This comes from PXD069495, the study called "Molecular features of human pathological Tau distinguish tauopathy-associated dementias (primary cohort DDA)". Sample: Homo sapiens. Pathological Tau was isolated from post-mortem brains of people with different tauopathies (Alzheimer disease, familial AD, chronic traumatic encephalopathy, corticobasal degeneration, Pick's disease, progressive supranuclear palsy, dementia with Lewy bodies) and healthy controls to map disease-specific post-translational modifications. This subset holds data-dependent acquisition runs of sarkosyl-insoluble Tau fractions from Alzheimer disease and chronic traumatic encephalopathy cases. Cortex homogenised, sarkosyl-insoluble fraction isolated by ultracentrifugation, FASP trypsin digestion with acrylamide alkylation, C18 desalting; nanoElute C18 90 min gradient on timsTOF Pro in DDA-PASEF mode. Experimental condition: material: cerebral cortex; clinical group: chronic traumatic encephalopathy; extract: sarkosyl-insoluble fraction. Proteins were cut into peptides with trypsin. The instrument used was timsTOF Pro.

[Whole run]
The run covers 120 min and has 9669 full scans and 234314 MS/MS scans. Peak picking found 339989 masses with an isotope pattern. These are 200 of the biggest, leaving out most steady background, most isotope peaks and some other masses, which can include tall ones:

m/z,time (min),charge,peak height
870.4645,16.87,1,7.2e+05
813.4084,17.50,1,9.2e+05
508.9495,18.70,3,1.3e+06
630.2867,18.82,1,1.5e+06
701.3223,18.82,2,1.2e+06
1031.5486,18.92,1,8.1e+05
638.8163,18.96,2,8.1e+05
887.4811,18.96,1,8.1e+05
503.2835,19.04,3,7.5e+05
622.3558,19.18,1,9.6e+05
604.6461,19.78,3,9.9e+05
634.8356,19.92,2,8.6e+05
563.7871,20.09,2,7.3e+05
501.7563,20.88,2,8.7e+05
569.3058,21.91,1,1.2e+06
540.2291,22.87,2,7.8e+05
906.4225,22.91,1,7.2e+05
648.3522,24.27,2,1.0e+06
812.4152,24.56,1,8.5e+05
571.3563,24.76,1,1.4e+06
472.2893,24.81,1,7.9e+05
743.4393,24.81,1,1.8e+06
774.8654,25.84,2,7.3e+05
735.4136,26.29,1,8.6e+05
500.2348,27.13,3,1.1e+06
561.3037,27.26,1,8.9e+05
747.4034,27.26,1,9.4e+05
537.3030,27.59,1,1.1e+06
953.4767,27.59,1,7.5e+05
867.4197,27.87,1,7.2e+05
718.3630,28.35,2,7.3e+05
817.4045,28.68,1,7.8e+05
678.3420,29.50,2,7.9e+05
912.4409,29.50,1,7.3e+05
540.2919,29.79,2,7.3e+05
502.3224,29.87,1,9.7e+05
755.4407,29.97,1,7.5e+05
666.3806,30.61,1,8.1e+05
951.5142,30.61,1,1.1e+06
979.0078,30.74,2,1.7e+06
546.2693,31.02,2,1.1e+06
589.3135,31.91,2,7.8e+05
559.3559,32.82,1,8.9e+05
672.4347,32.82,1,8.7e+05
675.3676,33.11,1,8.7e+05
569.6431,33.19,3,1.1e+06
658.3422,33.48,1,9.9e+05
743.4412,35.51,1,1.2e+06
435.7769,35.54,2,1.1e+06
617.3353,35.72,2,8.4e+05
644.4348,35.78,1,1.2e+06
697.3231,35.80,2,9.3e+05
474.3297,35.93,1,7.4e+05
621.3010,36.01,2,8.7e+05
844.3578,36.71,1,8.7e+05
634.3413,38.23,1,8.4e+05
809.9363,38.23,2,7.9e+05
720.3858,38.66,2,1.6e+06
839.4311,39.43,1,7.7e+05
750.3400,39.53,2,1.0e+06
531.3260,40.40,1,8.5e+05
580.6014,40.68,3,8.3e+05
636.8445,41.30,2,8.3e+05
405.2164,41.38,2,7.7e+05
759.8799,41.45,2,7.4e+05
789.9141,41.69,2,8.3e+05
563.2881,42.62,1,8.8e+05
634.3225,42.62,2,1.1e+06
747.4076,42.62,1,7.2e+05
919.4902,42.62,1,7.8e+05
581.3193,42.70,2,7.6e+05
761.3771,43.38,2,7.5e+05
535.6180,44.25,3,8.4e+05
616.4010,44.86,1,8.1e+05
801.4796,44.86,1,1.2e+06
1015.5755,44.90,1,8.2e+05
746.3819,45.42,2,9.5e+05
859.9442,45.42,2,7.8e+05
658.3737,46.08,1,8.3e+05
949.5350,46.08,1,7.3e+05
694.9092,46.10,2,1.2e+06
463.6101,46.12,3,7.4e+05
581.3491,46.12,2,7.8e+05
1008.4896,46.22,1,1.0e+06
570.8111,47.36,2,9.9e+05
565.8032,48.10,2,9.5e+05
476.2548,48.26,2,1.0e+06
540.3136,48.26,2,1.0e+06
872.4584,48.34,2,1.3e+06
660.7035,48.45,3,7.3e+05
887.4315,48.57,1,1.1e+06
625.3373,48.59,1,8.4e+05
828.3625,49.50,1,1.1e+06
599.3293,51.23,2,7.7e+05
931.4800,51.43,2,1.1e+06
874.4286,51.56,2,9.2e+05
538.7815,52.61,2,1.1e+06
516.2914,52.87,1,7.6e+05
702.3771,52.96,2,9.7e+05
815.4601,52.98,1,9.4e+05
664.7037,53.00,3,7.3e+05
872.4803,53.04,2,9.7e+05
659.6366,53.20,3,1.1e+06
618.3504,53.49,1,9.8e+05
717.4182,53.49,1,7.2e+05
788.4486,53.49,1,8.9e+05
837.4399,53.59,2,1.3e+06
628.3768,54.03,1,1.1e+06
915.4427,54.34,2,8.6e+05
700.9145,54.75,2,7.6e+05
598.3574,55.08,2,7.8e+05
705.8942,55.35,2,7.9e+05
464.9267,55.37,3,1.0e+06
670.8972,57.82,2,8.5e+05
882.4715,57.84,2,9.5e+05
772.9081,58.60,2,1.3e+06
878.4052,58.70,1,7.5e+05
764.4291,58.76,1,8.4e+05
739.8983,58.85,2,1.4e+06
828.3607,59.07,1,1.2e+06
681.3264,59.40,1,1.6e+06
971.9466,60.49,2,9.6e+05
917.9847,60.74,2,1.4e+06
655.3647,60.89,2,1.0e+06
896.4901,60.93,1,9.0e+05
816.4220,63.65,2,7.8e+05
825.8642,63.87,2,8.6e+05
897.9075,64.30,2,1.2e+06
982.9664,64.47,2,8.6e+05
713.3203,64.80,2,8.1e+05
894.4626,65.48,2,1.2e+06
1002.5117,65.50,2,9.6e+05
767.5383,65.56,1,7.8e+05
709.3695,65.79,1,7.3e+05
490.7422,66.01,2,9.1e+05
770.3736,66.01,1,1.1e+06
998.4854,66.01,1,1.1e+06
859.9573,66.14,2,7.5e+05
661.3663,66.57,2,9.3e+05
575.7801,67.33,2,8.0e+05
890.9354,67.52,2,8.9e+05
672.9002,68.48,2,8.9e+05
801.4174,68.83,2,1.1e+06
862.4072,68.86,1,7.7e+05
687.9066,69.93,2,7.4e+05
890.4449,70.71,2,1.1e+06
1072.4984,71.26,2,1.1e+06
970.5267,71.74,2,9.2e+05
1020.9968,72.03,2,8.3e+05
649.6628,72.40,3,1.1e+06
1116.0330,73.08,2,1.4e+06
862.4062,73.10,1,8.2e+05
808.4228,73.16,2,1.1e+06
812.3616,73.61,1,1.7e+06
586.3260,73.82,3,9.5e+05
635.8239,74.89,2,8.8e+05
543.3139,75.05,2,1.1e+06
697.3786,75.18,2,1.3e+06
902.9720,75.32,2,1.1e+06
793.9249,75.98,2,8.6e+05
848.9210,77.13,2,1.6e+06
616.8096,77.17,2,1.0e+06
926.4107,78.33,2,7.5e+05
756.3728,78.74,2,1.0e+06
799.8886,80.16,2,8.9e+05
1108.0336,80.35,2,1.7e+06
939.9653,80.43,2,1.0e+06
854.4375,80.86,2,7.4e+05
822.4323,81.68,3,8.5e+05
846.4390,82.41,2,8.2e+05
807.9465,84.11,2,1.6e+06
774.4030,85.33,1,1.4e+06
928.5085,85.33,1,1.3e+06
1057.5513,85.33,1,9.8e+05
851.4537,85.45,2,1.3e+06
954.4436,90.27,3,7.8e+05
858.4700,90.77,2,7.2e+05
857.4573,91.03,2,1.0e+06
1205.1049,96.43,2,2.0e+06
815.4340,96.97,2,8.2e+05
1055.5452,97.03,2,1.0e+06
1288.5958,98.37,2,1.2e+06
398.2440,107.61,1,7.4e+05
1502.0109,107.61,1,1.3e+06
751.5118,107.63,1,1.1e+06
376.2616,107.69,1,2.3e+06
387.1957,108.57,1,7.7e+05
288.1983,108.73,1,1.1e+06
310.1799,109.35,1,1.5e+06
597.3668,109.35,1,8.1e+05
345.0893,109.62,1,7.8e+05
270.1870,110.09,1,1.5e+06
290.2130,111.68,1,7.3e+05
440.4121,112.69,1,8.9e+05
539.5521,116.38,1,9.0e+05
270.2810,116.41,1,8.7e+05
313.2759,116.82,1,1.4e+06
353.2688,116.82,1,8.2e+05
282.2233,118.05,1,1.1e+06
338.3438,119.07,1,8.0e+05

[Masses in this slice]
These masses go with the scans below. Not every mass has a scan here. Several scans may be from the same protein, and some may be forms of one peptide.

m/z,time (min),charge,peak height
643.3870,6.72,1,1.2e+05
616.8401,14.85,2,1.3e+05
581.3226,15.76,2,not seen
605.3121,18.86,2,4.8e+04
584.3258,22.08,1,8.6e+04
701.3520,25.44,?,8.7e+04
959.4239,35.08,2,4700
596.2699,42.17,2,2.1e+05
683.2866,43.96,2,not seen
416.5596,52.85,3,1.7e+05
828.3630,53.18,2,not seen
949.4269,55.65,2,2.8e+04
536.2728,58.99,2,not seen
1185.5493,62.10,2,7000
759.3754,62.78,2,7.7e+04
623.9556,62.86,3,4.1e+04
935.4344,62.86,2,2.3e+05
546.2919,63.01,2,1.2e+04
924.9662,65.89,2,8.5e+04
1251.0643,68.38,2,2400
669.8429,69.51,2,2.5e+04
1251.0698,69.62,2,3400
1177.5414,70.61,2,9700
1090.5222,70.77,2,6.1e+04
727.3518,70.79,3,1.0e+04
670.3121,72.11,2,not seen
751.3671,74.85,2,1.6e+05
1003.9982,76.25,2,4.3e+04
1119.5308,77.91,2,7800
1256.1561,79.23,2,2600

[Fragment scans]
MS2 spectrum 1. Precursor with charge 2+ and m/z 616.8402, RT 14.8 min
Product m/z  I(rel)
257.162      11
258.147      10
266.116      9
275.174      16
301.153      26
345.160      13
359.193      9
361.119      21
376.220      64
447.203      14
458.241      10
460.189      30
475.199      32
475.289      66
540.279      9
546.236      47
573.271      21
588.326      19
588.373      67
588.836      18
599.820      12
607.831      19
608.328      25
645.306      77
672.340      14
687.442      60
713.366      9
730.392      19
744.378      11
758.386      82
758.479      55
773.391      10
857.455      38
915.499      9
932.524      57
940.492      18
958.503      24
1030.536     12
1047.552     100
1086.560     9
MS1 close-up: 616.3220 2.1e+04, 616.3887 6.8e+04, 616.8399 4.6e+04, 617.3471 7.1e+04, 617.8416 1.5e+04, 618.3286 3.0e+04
Candidates, best first:
1) GKDC(pam)AVIVTQK (prob. 0.99)
Ions assigned:
- 275.174: y2+
- 376.220: y3+
- 475.289: y4+
- 588.373: y5+
- 687.442: y6+
- 758.479: y7+
- 932.524: y8+
- 1047.552: y9+
- 588.326: y10++
- 301.153: b3+
- 475.199: b4+
- 546.236: b5+
- 645.306: b6+
- 758.386: b7+
- 857.455: b8+
- 958.503: b9+
- 1086.560: b10+
- 257.162: y2-H2O+
- 258.147: y2-NH3+
- 359.193: y3-NH3+
- 915.499: y8-NH3+
- 1030.536: y9-NH3+
- 940.492: b9-H2O+
- 447.203: a4+
- 730.392: a7+
- 607.831: prec-H2O++
- 608.328: prec-NH3++
- 345.160: int C(pam)AV
- 361.119: int DC(pam)A
- 458.241: int C(pam)AVI
- 460.189: int DC(pam)AV

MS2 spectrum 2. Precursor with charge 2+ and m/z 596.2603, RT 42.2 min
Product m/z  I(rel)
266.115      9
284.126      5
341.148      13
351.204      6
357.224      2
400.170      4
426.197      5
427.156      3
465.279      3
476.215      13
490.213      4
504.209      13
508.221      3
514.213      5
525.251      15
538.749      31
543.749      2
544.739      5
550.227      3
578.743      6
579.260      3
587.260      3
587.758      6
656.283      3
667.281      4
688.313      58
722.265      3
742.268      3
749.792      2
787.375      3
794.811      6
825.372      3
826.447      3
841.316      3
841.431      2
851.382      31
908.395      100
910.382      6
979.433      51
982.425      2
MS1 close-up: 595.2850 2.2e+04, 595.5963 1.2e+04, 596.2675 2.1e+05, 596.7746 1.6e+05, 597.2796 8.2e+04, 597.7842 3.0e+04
Candidates, best first:
1) DPAGYYC(pam)GFK (prob. 0.99)
Ions assigned:
- 351.204: y3+
- 525.251: y4+
- 688.313: y5+
- 851.382: y6+
- 426.197: y6++
- 908.395: y7+
- 979.433: y8+
- 490.213: y8++
- 538.749: y9++
- 284.126: b3+
- 341.148: b4+
- 504.209: b5+
- 667.281: b6+
- 841.316: b7+
- 508.221: y4-NH3+
- 266.115: b3-H2O+
- 476.215: a5+
- 587.260: prec-H2O++
- 587.758: prec-NH3++

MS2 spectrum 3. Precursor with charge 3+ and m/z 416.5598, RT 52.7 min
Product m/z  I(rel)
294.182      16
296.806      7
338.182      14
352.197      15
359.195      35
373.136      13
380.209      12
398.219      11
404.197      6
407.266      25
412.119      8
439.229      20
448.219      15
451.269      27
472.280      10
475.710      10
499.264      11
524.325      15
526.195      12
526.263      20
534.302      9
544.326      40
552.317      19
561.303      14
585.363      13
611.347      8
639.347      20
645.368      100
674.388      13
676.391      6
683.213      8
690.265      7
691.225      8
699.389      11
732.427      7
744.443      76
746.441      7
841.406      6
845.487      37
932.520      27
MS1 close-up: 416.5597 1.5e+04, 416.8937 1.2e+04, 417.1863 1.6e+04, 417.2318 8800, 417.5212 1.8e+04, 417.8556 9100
Candidates, best first:
1) LDSSTVTHLFK (prob. 0.99)
Ions assigned:
- 294.182: y2+
- 407.266: y3+
- 544.326: y4+
- 645.368: y5+
- 744.443: y6+
- 845.487: y7+
- 932.520: y8+
- 841.406: b8+
- 338.182: int VTH
- 352.197: int THL
- 398.219: int HLF
- 439.229: int TVTH
- 451.269: int VTHL
- 499.264: int THLF

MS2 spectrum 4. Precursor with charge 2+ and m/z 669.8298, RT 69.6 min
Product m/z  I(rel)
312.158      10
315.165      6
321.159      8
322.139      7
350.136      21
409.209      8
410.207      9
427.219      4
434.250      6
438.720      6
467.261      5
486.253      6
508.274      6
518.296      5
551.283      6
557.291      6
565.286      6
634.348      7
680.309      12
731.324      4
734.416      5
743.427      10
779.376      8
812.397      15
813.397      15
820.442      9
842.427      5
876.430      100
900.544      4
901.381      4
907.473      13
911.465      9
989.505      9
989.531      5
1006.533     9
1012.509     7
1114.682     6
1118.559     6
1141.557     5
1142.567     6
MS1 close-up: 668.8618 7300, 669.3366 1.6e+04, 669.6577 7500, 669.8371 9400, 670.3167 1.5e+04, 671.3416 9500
Candidates, best first:
1) GYEIPVDMLC(pam)K (prob. 0.99)
Ions assigned:
- 321.159: y2+
- 434.250: y3+
- 565.286: y4+
- 680.309: y5+
- 779.376: y6+
- 876.430: y7+
- 438.720: y7++
- 989.505: y8+
- 1118.559: y9+
- 350.136: b3+
- 486.253: y8-H2O++
- 322.139: a3+

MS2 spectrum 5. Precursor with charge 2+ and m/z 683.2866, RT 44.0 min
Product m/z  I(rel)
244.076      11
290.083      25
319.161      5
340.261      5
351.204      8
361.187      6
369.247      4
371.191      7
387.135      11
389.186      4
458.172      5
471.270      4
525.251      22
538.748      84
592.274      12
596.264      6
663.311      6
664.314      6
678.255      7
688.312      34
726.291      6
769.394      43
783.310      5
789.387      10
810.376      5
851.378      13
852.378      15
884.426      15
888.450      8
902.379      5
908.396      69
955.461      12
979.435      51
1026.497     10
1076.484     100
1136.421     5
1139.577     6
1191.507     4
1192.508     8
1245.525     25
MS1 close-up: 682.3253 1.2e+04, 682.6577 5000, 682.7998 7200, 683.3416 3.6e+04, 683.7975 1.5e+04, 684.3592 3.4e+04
Compared with scan 2, the neutral mass is about 174.05 Da heavier. The peaks in common include that scan's y3+, y4+, y5+, y6+, y7+, y8+ and y9++. Moved by the same mass: that scan's b3+ to 458.172 (b4+ here), b5+ to 678.255 (b6+ here).
Candidates, best first:
1) C(pam)DPAGYYC(pam)GFK (prob. 0.99)
Ions assigned:
- 351.204: y3+
- 525.251: y4+
- 688.312: y5+
- 851.378: y6+
- 908.396: y7+
- 979.435: y8+
- 1076.484: y9+
- 538.748: y9++
- 1191.507: y10+
- 596.264: y10++
- 290.083: b2+
- 387.135: b3+
- 458.172: b4+
- 678.255: b6+
- 726.291: int PAGYYC(pam)

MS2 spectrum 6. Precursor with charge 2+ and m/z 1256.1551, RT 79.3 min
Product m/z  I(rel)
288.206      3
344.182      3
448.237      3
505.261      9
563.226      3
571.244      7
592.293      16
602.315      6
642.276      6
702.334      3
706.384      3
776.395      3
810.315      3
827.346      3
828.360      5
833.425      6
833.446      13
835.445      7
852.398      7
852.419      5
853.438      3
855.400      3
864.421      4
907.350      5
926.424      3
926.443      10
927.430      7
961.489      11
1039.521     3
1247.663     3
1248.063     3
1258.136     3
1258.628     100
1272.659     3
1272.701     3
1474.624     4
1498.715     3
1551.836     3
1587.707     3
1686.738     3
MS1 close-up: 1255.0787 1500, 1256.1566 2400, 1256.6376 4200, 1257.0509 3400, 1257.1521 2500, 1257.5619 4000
Candidates, best first:
1) FLETELVEPLTPSGTAPNQAQLR (prob. 0.60)
2) TLYIQGERRLDFM(ox)GWLGAIQK (prob. 0.05)
More than one sequence is compatible with the scan.
Ions assigned for the first candidate:
- 288.206: y2+
- 961.489: b8+
- 1272.659: b11+
- 1247.663: prec-NH3++

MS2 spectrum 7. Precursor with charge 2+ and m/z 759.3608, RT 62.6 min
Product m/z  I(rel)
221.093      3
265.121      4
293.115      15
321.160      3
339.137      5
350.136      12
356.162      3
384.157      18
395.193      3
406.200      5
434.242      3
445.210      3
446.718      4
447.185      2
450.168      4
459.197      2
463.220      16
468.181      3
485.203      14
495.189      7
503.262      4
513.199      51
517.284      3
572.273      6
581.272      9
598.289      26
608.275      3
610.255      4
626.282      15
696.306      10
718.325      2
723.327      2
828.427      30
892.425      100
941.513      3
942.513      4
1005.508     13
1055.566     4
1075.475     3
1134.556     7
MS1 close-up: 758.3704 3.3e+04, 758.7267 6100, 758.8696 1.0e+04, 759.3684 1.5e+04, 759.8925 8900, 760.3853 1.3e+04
Candidates, best first:
1) YGYEIPVDM(ox)LC(pam)K (prob. 0.99)
Ions assigned:
- 321.160: y2+
- 434.242: y3+
- 581.272: y4+
- 696.306: y5+
- 892.425: y7+
- 446.718: y7++
- 1005.508: y8+
- 503.262: y8++
- 1134.556: y9+
- 221.093: b2+
- 384.157: b3+
- 513.199: b4+
- 626.282: b5+
- 723.327: b6+
- 517.284: y4-CH4SO+
- 828.427: y7-CH4SO+
- 941.513: y8-CH4SO+
- 495.189: b4-H2O+
- 608.275: b5-H2O+
- 356.162: a3+
- 485.203: a4+
- 598.289: a5+
- 265.121: int YE-CO
- 293.115: int YE
- 350.136: int GYE
- 406.200: int YEI
- 463.220: int GYEI
- 572.273: int PVDM(ox)L

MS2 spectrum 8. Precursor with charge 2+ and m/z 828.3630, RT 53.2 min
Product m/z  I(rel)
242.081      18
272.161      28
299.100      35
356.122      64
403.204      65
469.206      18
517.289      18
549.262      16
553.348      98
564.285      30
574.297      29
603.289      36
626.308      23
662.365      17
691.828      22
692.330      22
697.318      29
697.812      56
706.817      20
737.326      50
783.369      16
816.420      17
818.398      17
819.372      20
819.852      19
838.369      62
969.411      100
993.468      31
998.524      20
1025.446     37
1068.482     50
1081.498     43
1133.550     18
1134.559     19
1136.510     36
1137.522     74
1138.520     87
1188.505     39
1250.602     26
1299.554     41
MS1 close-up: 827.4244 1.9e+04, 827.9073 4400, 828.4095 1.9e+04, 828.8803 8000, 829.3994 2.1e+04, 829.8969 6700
Candidates, best first:
1) ENIGC(pam)VMTGMTADSR (prob. 0.99)
Ions assigned:
- 549.262: y5+
- 737.326: y7+
- 838.369: y8+
- 969.411: y9+
- 1068.482: y10+
- 1299.554: y12+
- 706.817: y13++
- 697.812: y13-H2O++
- 819.852: prec-NH3++

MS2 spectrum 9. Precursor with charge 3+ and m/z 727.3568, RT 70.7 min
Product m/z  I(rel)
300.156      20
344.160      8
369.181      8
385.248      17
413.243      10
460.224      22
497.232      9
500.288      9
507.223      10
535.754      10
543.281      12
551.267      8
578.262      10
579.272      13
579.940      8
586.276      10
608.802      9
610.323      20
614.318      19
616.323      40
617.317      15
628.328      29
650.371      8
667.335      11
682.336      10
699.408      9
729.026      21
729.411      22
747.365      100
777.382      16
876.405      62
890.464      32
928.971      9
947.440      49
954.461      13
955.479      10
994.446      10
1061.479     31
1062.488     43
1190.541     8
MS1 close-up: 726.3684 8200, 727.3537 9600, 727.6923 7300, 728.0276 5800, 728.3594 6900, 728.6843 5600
Candidates, best first:
1) IADISQVYTQNAEMRPLGC(pam) (prob. 0.99)
Ions assigned:
- 460.224: y4+
- 616.323: y5+
- 747.365: y6+
- 876.405: y7+
- 947.440: y8+
- 1061.479: y9+
- 300.156: b3+
- 413.243: b4+
- 628.328: b6+
- 890.464: b8+
- 586.276: y10-H2O++
- 610.323: b6-H2O+
- 507.223: int YTQN

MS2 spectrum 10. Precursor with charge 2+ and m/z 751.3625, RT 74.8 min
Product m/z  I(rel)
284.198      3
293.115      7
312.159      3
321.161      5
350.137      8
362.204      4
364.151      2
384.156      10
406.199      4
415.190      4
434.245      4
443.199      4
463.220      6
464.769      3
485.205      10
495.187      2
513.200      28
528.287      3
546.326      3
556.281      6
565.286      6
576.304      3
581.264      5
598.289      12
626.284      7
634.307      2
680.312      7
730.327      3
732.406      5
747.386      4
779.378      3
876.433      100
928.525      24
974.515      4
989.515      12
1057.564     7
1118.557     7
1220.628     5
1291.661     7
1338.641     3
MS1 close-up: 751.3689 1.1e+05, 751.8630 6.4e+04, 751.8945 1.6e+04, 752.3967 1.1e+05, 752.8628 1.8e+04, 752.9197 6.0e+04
Compared with scan 7, the neutral mass is about 16.00 Da lighter. Shared peaks include that scan's b3+, b4+, b5+, y2+ and y3+. Shifted by that mass: scan 7's y4+ to 565.286, y5+ to 680.312, y7+ to 876.433, y8+ to 989.515, y9+ to 1118.557.
Candidates, best first:
1) YGYEIPVDMLC(pam)K (prob. 0.99)
Ions assigned:
- 321.161: y2+
- 434.245: y3+
- 565.286: y4+
- 680.312: y5+
- 779.378: y6+
- 876.433: y7+
- 989.515: y8+
- 1118.557: y9+
- 1338.641: y11+
- 384.156: b3+
- 513.200: b4+
- 626.284: b5+
- 495.187: b4-H2O+
- 485.205: a4+
- 598.289: a5+
- 293.115: int YE
- 312.159: int PVD
- 350.137: int GYE
- 406.199: int YEI
- 443.199: int PVDM
- 463.220: int GYEI
- 556.281: int PVDML
- 730.327: int PVDMLC(pam)

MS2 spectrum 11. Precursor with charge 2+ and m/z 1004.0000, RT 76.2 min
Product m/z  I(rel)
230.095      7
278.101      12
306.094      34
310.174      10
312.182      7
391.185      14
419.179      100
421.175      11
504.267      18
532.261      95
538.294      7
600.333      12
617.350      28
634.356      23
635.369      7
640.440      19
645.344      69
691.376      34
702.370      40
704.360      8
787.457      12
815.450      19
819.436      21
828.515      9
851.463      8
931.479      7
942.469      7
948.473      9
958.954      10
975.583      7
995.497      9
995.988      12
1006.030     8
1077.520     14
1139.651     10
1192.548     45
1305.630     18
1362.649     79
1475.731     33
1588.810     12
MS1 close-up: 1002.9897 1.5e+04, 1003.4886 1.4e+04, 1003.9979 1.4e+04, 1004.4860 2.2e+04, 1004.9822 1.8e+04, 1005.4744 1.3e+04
Candidates, best first:
1) C(pam)MILIGIDEEQGPQVYK (prob. 0.99)
Ions assigned:
- 310.174: y2+
- 634.356: y5+
- 691.376: y6+
- 819.436: y7+
- 948.473: y8+
- 1077.520: y9+
- 1192.548: y10+
- 1305.630: y11+
- 1362.649: y12+
- 1475.731: y13+
- 1588.810: y14+
- 851.463: y15++
- 306.094: b2+
- 419.179: b3+
- 532.261: b4+
- 645.344: b5+
- 702.370: b6+
- 815.450: b7+
- 278.101: a2+
- 391.185: a3+
- 504.267: a4+
- 617.350: a5+
- 787.457: a7+

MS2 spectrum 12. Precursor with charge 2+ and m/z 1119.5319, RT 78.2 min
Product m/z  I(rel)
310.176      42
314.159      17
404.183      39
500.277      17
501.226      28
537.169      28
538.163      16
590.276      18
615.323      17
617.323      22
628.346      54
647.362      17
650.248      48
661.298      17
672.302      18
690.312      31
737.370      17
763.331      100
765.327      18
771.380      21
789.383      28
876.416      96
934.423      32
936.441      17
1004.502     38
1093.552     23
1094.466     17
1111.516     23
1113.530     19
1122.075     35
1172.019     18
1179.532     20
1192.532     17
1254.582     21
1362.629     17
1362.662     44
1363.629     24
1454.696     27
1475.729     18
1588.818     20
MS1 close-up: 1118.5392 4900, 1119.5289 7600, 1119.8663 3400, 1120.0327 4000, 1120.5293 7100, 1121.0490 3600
Compared with scan 11, the neutral mass is about 231.06 Da heavier. Shared peaks include that scan's y2+, y10+, y12+, y13+ and y14+. Moved by the same mass: scan 11's b2+ to 537.169 (b4+ here), b3+ to 650.248 (b5+ here), b4+ to 763.331 (b6+ here), b5+ to 876.416 (b7+ here).
Candidates, best first:
1) GC(pam)C(pam)MILIGIDEEQGPQVYK (prob. 0.85)
Ions assigned:
- 310.176: y2+
- 1192.532: y10+
- 1362.662: y12+
- 1475.729: y13+
- 1588.818: y14+
- 537.169: b4+
- 650.248: b5+
- 763.331: b6+
- 876.416: b7+
- 617.323: y5-NH3+

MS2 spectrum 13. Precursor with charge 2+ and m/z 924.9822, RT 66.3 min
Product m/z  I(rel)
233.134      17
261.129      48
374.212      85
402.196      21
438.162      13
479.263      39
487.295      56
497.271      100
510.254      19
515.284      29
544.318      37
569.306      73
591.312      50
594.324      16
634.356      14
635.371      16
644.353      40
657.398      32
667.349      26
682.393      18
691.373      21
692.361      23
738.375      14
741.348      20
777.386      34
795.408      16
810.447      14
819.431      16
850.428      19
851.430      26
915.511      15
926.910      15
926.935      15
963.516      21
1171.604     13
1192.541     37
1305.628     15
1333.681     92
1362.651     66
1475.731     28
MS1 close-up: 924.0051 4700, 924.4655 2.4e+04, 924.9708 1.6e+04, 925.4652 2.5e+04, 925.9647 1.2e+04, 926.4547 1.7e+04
Compared with scan 11, the neutral mass is about 158.04 Da lighter. Shared peaks include that scan's y5+, y6+, y7+, y10+, y11+, y12+ and y13+. Moved by the same mass: scan 11's b7+ to 657.398 (b6+ here).
Candidates, best first:
1) M(ox)ILIGIDEEQGPQVYK (prob. 0.99)
Ions assigned:
- 634.356: y5+
- 691.373: y6+
- 819.431: y7+
- 1192.541: y10+
- 1305.628: y11+
- 1362.651: y12+
- 1475.731: y13+
- 738.375: y13++
- 261.129: b2+
- 374.212: b3+
- 487.295: b4+
- 544.318: b5+
- 657.398: b6+
- 233.134: a2+

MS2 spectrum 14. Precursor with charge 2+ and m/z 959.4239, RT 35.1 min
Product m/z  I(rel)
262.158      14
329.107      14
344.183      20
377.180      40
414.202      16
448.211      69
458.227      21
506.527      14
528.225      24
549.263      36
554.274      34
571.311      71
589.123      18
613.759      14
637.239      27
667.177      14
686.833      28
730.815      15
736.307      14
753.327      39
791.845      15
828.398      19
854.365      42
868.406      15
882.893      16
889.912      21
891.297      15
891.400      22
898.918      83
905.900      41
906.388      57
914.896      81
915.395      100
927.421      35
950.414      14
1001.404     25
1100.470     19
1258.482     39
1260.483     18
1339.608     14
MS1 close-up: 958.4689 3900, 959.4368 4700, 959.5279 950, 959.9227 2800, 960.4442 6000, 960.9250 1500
Candidates, best first:
1) ITENIGC(pam)VM(diox)TGM(ox)TADSR (prob. 0.90)
Ions assigned:
- 377.180: y3+
- 549.263: y5+
- 753.327: y7+
- 854.365: y8+
- 730.815: y13++
- 344.183: b3+
- 458.227: b4+
- 571.311: b5+
- 927.421: prec-CH4SO++
- 950.414: prec-H2O++
- 414.202: int ENIG

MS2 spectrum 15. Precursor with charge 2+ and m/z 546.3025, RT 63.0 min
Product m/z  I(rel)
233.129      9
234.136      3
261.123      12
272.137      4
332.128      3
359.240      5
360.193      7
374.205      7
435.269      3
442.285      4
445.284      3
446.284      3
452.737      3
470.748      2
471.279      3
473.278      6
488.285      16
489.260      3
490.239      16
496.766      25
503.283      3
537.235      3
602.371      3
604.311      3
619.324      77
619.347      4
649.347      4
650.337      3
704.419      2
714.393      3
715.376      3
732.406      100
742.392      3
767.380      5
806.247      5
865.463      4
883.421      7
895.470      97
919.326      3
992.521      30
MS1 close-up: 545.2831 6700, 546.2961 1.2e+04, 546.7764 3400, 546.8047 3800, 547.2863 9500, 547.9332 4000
Candidates, best first:
1) VPYLMEAIR (prob. 0.99)
Ions assigned:
- 359.240: y3+
- 488.285: y4+
- 619.324: y5+
- 732.406: y6+
- 895.470: y7+
- 992.521: y8+
- 496.766: y8++
- 360.193: b3+
- 473.278: b4+
- 604.311: b5+
- 714.393: y6-H2O+
- 715.376: y6-NH3+
- 445.284: a4+
- 233.129: int PY-CO
- 261.123: int PY
- 332.128: int MEA
- 374.205: int PYL
- 537.235: int YLME
- 234.136: int PY-CO 13C

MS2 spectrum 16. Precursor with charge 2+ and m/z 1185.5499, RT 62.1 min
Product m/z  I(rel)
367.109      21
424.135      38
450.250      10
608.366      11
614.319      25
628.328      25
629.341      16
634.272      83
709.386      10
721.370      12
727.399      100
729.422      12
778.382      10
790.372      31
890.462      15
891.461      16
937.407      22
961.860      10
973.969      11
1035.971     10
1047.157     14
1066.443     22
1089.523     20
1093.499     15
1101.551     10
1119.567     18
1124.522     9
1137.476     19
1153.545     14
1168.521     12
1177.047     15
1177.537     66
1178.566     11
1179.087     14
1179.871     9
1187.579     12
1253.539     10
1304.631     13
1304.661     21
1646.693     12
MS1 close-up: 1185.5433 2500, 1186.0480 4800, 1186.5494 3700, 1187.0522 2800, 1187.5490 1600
Against scan 9, this peptide measures about 190.04 Da heavier. Shared peaks include scan 9's b6+ and b8+. Shifted by that mass: scan 9's y6+ to 937.407 (y7+ here), y7+ to 1066.443 (y8+ here), y8+ to 1137.476 (y9+ here).
Candidates, best first:
1) IADISQVYTQNAEM(ox)RPLGC(pam)C(pam) (prob. 0.98)
Ions assigned:
- 367.109: y2+
- 424.135: y3+
- 634.272: y5+
- 790.372: y6+
- 937.407: y7+
- 1066.443: y8+
- 1137.476: y9+
- 1035.971: y17++
- 1093.499: y18++
- 628.328: b6+
- 727.399: b7+
- 890.462: b8+
- 1119.567: b10+
- 1304.661: b12+
- 973.969: b17++
- 1089.523: b19++
- 709.386: b7-H2O+
- 1101.551: b10-H2O+
- 1153.545: prec-CH4SO++
- 1177.047: prec-NH3++
- 891.461: b8+ 13C

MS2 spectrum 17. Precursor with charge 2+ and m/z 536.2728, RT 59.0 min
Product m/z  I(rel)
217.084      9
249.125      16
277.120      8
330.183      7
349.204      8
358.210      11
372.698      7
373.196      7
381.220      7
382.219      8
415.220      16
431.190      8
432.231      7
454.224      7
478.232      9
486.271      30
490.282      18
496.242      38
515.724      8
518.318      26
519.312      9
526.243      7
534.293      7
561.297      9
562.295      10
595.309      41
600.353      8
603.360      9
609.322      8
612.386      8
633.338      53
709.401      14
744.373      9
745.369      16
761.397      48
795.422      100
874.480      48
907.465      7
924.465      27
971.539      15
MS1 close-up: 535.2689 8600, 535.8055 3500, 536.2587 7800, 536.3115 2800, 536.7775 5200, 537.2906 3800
Candidates, best first:
1) FESLVDFSK (prob. 0.99)
Ions assigned:
- 381.220: y3+
- 496.242: y4+
- 595.309: y5+
- 795.422: y7+
- 924.465: y8+
- 277.120: b2+
- 478.232: y4-H2O+
- 454.224: y8-NH3++
- 249.125: a2+
- 415.220: int SLVD

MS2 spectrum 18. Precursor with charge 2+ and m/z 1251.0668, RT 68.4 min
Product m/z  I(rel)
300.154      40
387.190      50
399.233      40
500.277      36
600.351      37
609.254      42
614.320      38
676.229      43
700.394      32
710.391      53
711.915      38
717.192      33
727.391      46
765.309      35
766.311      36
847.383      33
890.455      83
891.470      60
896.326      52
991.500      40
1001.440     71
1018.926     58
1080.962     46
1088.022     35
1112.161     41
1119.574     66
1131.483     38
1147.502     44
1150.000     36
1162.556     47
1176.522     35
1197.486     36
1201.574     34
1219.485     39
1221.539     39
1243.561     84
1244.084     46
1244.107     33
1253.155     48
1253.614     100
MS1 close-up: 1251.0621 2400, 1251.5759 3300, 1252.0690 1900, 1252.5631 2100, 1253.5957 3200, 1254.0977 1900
Relative to scan 16, the neutral mass is about 131.03 Da heavier. Recurring here: that scan's b7+, b8+ and b10+. Moved by the same mass: scan 16's y5+ to 765.309 (y6+ here), y8+ to 1197.486 (y9+ here).
Candidates, best first:
1) IADISQVYTQNAEM(ox)RPLGC(pam)C(pam)M (prob. 0.50)
Ions assigned:
- 765.309: y6+
- 1197.486: y9+
- 1001.440: y16++
- 300.154: b3+
- 500.277: b5+
- 727.391: b7+
- 890.455: b8+
- 991.500: b9+
- 1119.574: b10+
- 1176.522: b20++
- 1150.000: y19-H2O++

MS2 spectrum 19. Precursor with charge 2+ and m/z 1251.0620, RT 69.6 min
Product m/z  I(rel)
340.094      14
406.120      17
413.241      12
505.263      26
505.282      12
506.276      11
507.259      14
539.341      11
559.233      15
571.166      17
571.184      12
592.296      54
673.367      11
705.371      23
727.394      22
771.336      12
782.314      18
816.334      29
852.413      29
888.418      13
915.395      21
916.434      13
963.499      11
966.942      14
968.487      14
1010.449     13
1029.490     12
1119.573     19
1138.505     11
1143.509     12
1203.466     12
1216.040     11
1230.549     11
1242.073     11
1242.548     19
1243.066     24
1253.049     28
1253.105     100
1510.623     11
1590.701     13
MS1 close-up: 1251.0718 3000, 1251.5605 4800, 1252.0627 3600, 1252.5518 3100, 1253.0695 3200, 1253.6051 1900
Candidates, best first:
1) IADISQVYTQNAEMRPLGC(pam)C(pam)M(ox) (prob. 0.50)
2) IADISQVYTQNAEM(ox)RPLGC(pam)C(pam)M (prob. 0.15)
Too few site-determining ions to place the modification firmly.
Ions assigned for the first candidate:
- 340.094: y2+
- 571.166: y4+
- 1510.623: y12+
- 413.241: b4+
- 727.394: b7+
- 1119.573: b10+
- 852.413: b15-NH3++
- 1242.073: prec-H2O++
- 1242.548: prec-NH3++
- 406.120: int GC(pam)C(pam)

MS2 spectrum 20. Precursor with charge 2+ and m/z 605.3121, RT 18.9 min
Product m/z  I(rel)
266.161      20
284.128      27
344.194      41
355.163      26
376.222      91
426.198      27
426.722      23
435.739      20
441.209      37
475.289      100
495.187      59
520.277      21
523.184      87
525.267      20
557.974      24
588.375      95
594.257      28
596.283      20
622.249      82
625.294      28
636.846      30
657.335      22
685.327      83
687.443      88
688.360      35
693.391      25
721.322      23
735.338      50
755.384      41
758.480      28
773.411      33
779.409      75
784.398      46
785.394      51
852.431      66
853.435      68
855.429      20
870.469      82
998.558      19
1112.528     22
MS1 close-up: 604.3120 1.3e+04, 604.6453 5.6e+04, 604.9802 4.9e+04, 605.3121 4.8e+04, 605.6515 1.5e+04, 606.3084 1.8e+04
Compared with scan 1, this peptide measures about 23.06 Da lighter. Recurring here: that scan's y3+, y4+, y5+, y6+ and y7+. Moved by the same mass: scan 1's b5+ to 523.184, b6+ to 622.249, b7+ to 735.338.
Candidates, best first:
1) GKDC(triox)AVIVTQK (prob. 0.85)
Ions assigned:
- 376.222: y3+
- 475.289: y4+
- 588.375: y5+
- 687.443: y6+
- 758.480: y7+
- 523.184: b5+
- 622.249: b6+
- 735.338: b7+
- 284.128: b3-NH3+
- 495.187: a5+
- 594.257: a6+

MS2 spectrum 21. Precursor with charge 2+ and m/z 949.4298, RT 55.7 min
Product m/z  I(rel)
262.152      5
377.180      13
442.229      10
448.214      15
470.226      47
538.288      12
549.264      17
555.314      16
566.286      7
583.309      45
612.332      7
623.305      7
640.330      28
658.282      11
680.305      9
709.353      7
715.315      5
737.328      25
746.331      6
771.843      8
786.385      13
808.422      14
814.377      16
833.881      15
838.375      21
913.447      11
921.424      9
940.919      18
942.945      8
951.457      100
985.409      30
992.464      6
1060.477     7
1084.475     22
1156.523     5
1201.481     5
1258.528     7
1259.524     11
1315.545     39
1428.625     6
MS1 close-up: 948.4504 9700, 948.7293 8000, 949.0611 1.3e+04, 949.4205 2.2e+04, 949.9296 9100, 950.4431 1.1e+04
Candidates, best first:
1) (fo)-ITENIGC(pam)VMTGMTADSR (prob. 0.35)
Ions assigned:
- 262.152: y2+
- 377.180: y3+
- 448.214: y4+
- 549.264: y5+
- 680.305: y6+
- 737.328: y7+
- 838.375: y8+
- 1060.477: b9+
- 940.919: prec-NH3++

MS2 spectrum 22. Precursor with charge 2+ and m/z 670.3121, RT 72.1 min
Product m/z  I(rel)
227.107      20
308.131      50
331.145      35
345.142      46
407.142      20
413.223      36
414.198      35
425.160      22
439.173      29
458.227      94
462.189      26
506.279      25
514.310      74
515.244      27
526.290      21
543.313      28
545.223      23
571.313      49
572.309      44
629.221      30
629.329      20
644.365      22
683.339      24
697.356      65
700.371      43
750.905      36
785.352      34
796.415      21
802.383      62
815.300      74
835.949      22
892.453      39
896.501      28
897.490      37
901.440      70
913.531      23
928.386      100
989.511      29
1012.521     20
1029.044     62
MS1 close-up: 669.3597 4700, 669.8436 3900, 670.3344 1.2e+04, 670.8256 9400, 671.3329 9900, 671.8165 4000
Candidates, best first:
1) ITENIGC(pam)VMTGM (prob. 0.85)
Ions assigned:
- 308.131: y3+
- 439.173: y4+
- 458.227: b4+
- 571.313: b5+
- 802.383: b7+
- 901.440: b8+
- 785.352: b7-NH3+
- 331.145: int GC(pam)V
- 345.142: int TEN
- 414.198: int ENIG
- 462.189: int GC(pam)VM

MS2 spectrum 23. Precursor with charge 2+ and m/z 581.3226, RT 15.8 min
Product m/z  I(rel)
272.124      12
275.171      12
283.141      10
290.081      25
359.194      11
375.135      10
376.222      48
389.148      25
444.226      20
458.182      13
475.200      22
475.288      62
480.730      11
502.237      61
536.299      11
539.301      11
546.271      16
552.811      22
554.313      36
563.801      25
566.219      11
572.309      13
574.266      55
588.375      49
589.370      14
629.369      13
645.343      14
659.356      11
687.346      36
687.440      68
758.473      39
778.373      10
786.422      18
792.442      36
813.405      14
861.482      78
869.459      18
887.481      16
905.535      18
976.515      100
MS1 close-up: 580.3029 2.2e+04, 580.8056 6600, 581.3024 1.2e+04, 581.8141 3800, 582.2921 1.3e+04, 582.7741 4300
Relative to scan 1, this peptide measures about 71.04 Da lighter. Recurring here: that scan's y2+, y3+, y4+, y5+, y6+ and y7+. Moved by the same mass: scan 1's b5+ to 475.200, b6+ to 574.266, b7+ to 687.346, b8+ to 786.422, b9+ to 887.481.
Candidates, best first:
1) GKDCAVIVTQK (prob. 0.99)
Ions assigned:
- 275.171: y2+
- 376.222: y3+
- 475.288: y4+
- 588.375: y5+
- 687.440: y6+
- 758.473: y7+
- 861.482: y8+
- 976.515: y9+
- 552.811: y10++
- 475.200: b5+
- 574.266: b6+
- 687.346: b7+
- 786.422: b8+
- 887.481: b9+
- 359.194: y3-NH3+
- 283.141: b3-H2O+
- 869.459: b9-H2O+
- 546.271: a6+
- 659.356: a7+
- 572.309: prec-H2O++
- 290.081: int DCA
- 389.148: int DCAV

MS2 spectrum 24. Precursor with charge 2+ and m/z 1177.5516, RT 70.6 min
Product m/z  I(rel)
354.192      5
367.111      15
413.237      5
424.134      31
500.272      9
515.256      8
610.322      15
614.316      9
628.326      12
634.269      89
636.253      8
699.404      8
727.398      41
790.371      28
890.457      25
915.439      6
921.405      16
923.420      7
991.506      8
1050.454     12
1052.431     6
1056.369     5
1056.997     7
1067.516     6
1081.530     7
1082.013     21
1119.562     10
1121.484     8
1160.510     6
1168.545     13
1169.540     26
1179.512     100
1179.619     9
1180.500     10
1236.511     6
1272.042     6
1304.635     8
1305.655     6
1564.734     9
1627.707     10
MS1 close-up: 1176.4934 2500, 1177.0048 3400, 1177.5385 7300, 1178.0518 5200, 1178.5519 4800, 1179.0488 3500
Compared with scan 16, this peptide measures about 16.00 Da lighter. The peaks in common include that scan's b7+, b8+, b10+, b12+, y2+, y3+, y5+ and y6+. Moved by the same mass, divided by the ion's charge: that scan's b19++ to 1081.530, y7+ to 921.405, y8+ to 1050.454, y9+ to 1121.484.
Candidates, best first:
1) IADISQVYTQNAEMRPLGC(pam)C(pam) (prob. 0.99)
Ions assigned:
- 367.111: y2+
- 424.134: y3+
- 634.269: y5+
- 790.371: y6+
- 921.405: y7+
- 1050.454: y8+
- 1121.484: y9+
- 1627.707: y13+
- 413.237: b4+
- 500.272: b5+
- 628.326: b6+
- 727.398: b7+
- 890.457: b8+
- 991.506: b9+
- 1119.562: b10+
- 1304.635: b12+
- 1564.734: b14+
- 1081.530: b19++
- 610.322: b6-H2O+
- 699.404: a7+
- 1168.545: prec-H2O++

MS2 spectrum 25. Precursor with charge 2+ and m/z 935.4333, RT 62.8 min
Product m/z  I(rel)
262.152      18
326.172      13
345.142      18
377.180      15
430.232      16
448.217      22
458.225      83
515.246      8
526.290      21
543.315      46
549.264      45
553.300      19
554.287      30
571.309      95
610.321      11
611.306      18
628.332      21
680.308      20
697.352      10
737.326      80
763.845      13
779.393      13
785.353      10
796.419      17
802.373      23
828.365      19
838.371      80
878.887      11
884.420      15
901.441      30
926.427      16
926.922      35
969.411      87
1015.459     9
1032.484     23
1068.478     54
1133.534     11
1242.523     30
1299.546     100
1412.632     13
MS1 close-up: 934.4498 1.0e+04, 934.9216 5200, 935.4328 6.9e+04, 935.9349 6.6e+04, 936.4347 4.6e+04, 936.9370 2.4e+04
Against scan 8, this peptide measures about 214.14 Da heavier. Recurring here: scan 8's y5+, y7+, y8+, y9+, y10+ and y12+.
Candidates, best first:
1) ITENIGC(pam)VMTGMTADSR (prob. 0.99)
Ions assigned:
- 262.152: y2+
- 377.180: y3+
- 448.217: y4+
- 549.264: y5+
- 680.308: y6+
- 737.326: y7+
- 838.371: y8+
- 969.411: y9+
- 1068.478: y10+
- 1242.523: y11+
- 1299.546: y12+
- 1412.632: y13+
- 763.845: y14++
- 828.365: y15++
- 878.887: y16++
- 458.225: b4+
- 571.309: b5+
- 628.332: b6+
- 802.373: b7+
- 901.441: b8+
- 1032.484: b9+
- 1133.534: b10+
- 326.172: b3-H2O+
- 553.300: b5-H2O+
- 554.287: b5-NH3+
- 610.321: b6-H2O+
- 611.306: b6-NH3+
- 785.353: b7-NH3+
- 884.420: b8-NH3+
- 1015.459: b9-NH3+
- 430.232: a4+
- 543.315: a5+
- 926.427: prec-H2O++
- 926.922: prec-NH3++
- 345.142: int TEN

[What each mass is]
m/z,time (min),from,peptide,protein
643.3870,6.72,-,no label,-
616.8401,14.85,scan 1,GKDC(pam)AVIVTQK,PSMA6
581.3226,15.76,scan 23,GKDCAVIVTQK,PSMA6
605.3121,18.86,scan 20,GKDC(triox)AVIVTQK,PSMA6
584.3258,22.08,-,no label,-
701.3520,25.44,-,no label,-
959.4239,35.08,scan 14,ITENIGC(pam)VM(diox)TGM(ox)TADSR,PSMA6
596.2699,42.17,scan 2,DPAGYYC(pam)GFK,PSMA6
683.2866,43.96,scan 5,C(pam)DPAGYYC(pam)GFK,PSMA6
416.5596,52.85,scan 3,LDSSTVTHLFK,PSMA6
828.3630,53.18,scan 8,ENIGC(pam)VMTGMTADSR,PSMA6
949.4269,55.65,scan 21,(fo)-ITENIGC(pam)VMTGMTADSR (only a guess),"PSMA6, if the peptide is right"
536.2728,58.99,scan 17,FESLVDFSK,HADH
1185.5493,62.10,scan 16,IADISQVYTQNAEM(ox)RPLGC(pam)C(pam),PSMA6
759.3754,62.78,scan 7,YGYEIPVDM(ox)LC(pam)K,PSMA6
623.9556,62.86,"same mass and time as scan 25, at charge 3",ITENIGC(pam)VMTGMTADSR,PSMA6
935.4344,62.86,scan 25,ITENIGC(pam)VMTGMTADSR,PSMA6
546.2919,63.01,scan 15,VPYLMEAIR,HADH
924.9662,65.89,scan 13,M(ox)ILIGIDEEQGPQVYK,PSMA6
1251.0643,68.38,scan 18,IADISQVYTQNAEM(ox)RPLGC(pam)C(pam)M (uncertain),"PSMA6, if the peptide is right"
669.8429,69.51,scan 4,GYEIPVDMLC(pam)K,PSMA6
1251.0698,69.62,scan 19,IADISQVYTQNAEMRPLGC(pam)C(pam)M(ox) (only a guess),"PSMA6, if the peptide is right"
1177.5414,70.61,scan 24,IADISQVYTQNAEMRPLGC(pam)C(pam),PSMA6
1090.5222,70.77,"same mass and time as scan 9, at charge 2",IADISQVYTQNAEMRPLGC(pam),PSMA6
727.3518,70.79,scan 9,IADISQVYTQNAEMRPLGC(pam),PSMA6
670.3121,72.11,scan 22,ITENIGC(pam)VMTGM,PSMA6
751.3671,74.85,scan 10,YGYEIPVDMLC(pam)K,PSMA6
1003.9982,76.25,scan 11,C(pam)MILIGIDEEQGPQVYK,PSMA6
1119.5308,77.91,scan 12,GC(pam)C(pam)MILIGIDEEQGPQVYK,PSMA6
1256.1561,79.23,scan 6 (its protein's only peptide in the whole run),FLETELVEPLTPSGTAPNQAQLR (uncertain),"ERBB4, if the peptide is right (rests on one peptide)"

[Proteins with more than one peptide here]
- Scans 1, 2, 3, 4, 5, 7, 8, 9, 10, 11, 12, 13, 14, 16, 20, 22, 23, 24 and 25: 14 peptides of Proteasome subunit alpha type-6 (PSMA6, P60900). These scans cover residues 44-54, 61-88, 105-116 and 118-164 of its 246 residues. Scans 18, 19 and 21 may belong here too.
- Scans 15 and 17: 2 peptides of Hydroxyacyl-coenzyme A dehydrogenase, mitochondrial (HADH, Q16836). These scans cover residues 194-202 and 224-232 of its 314 residues.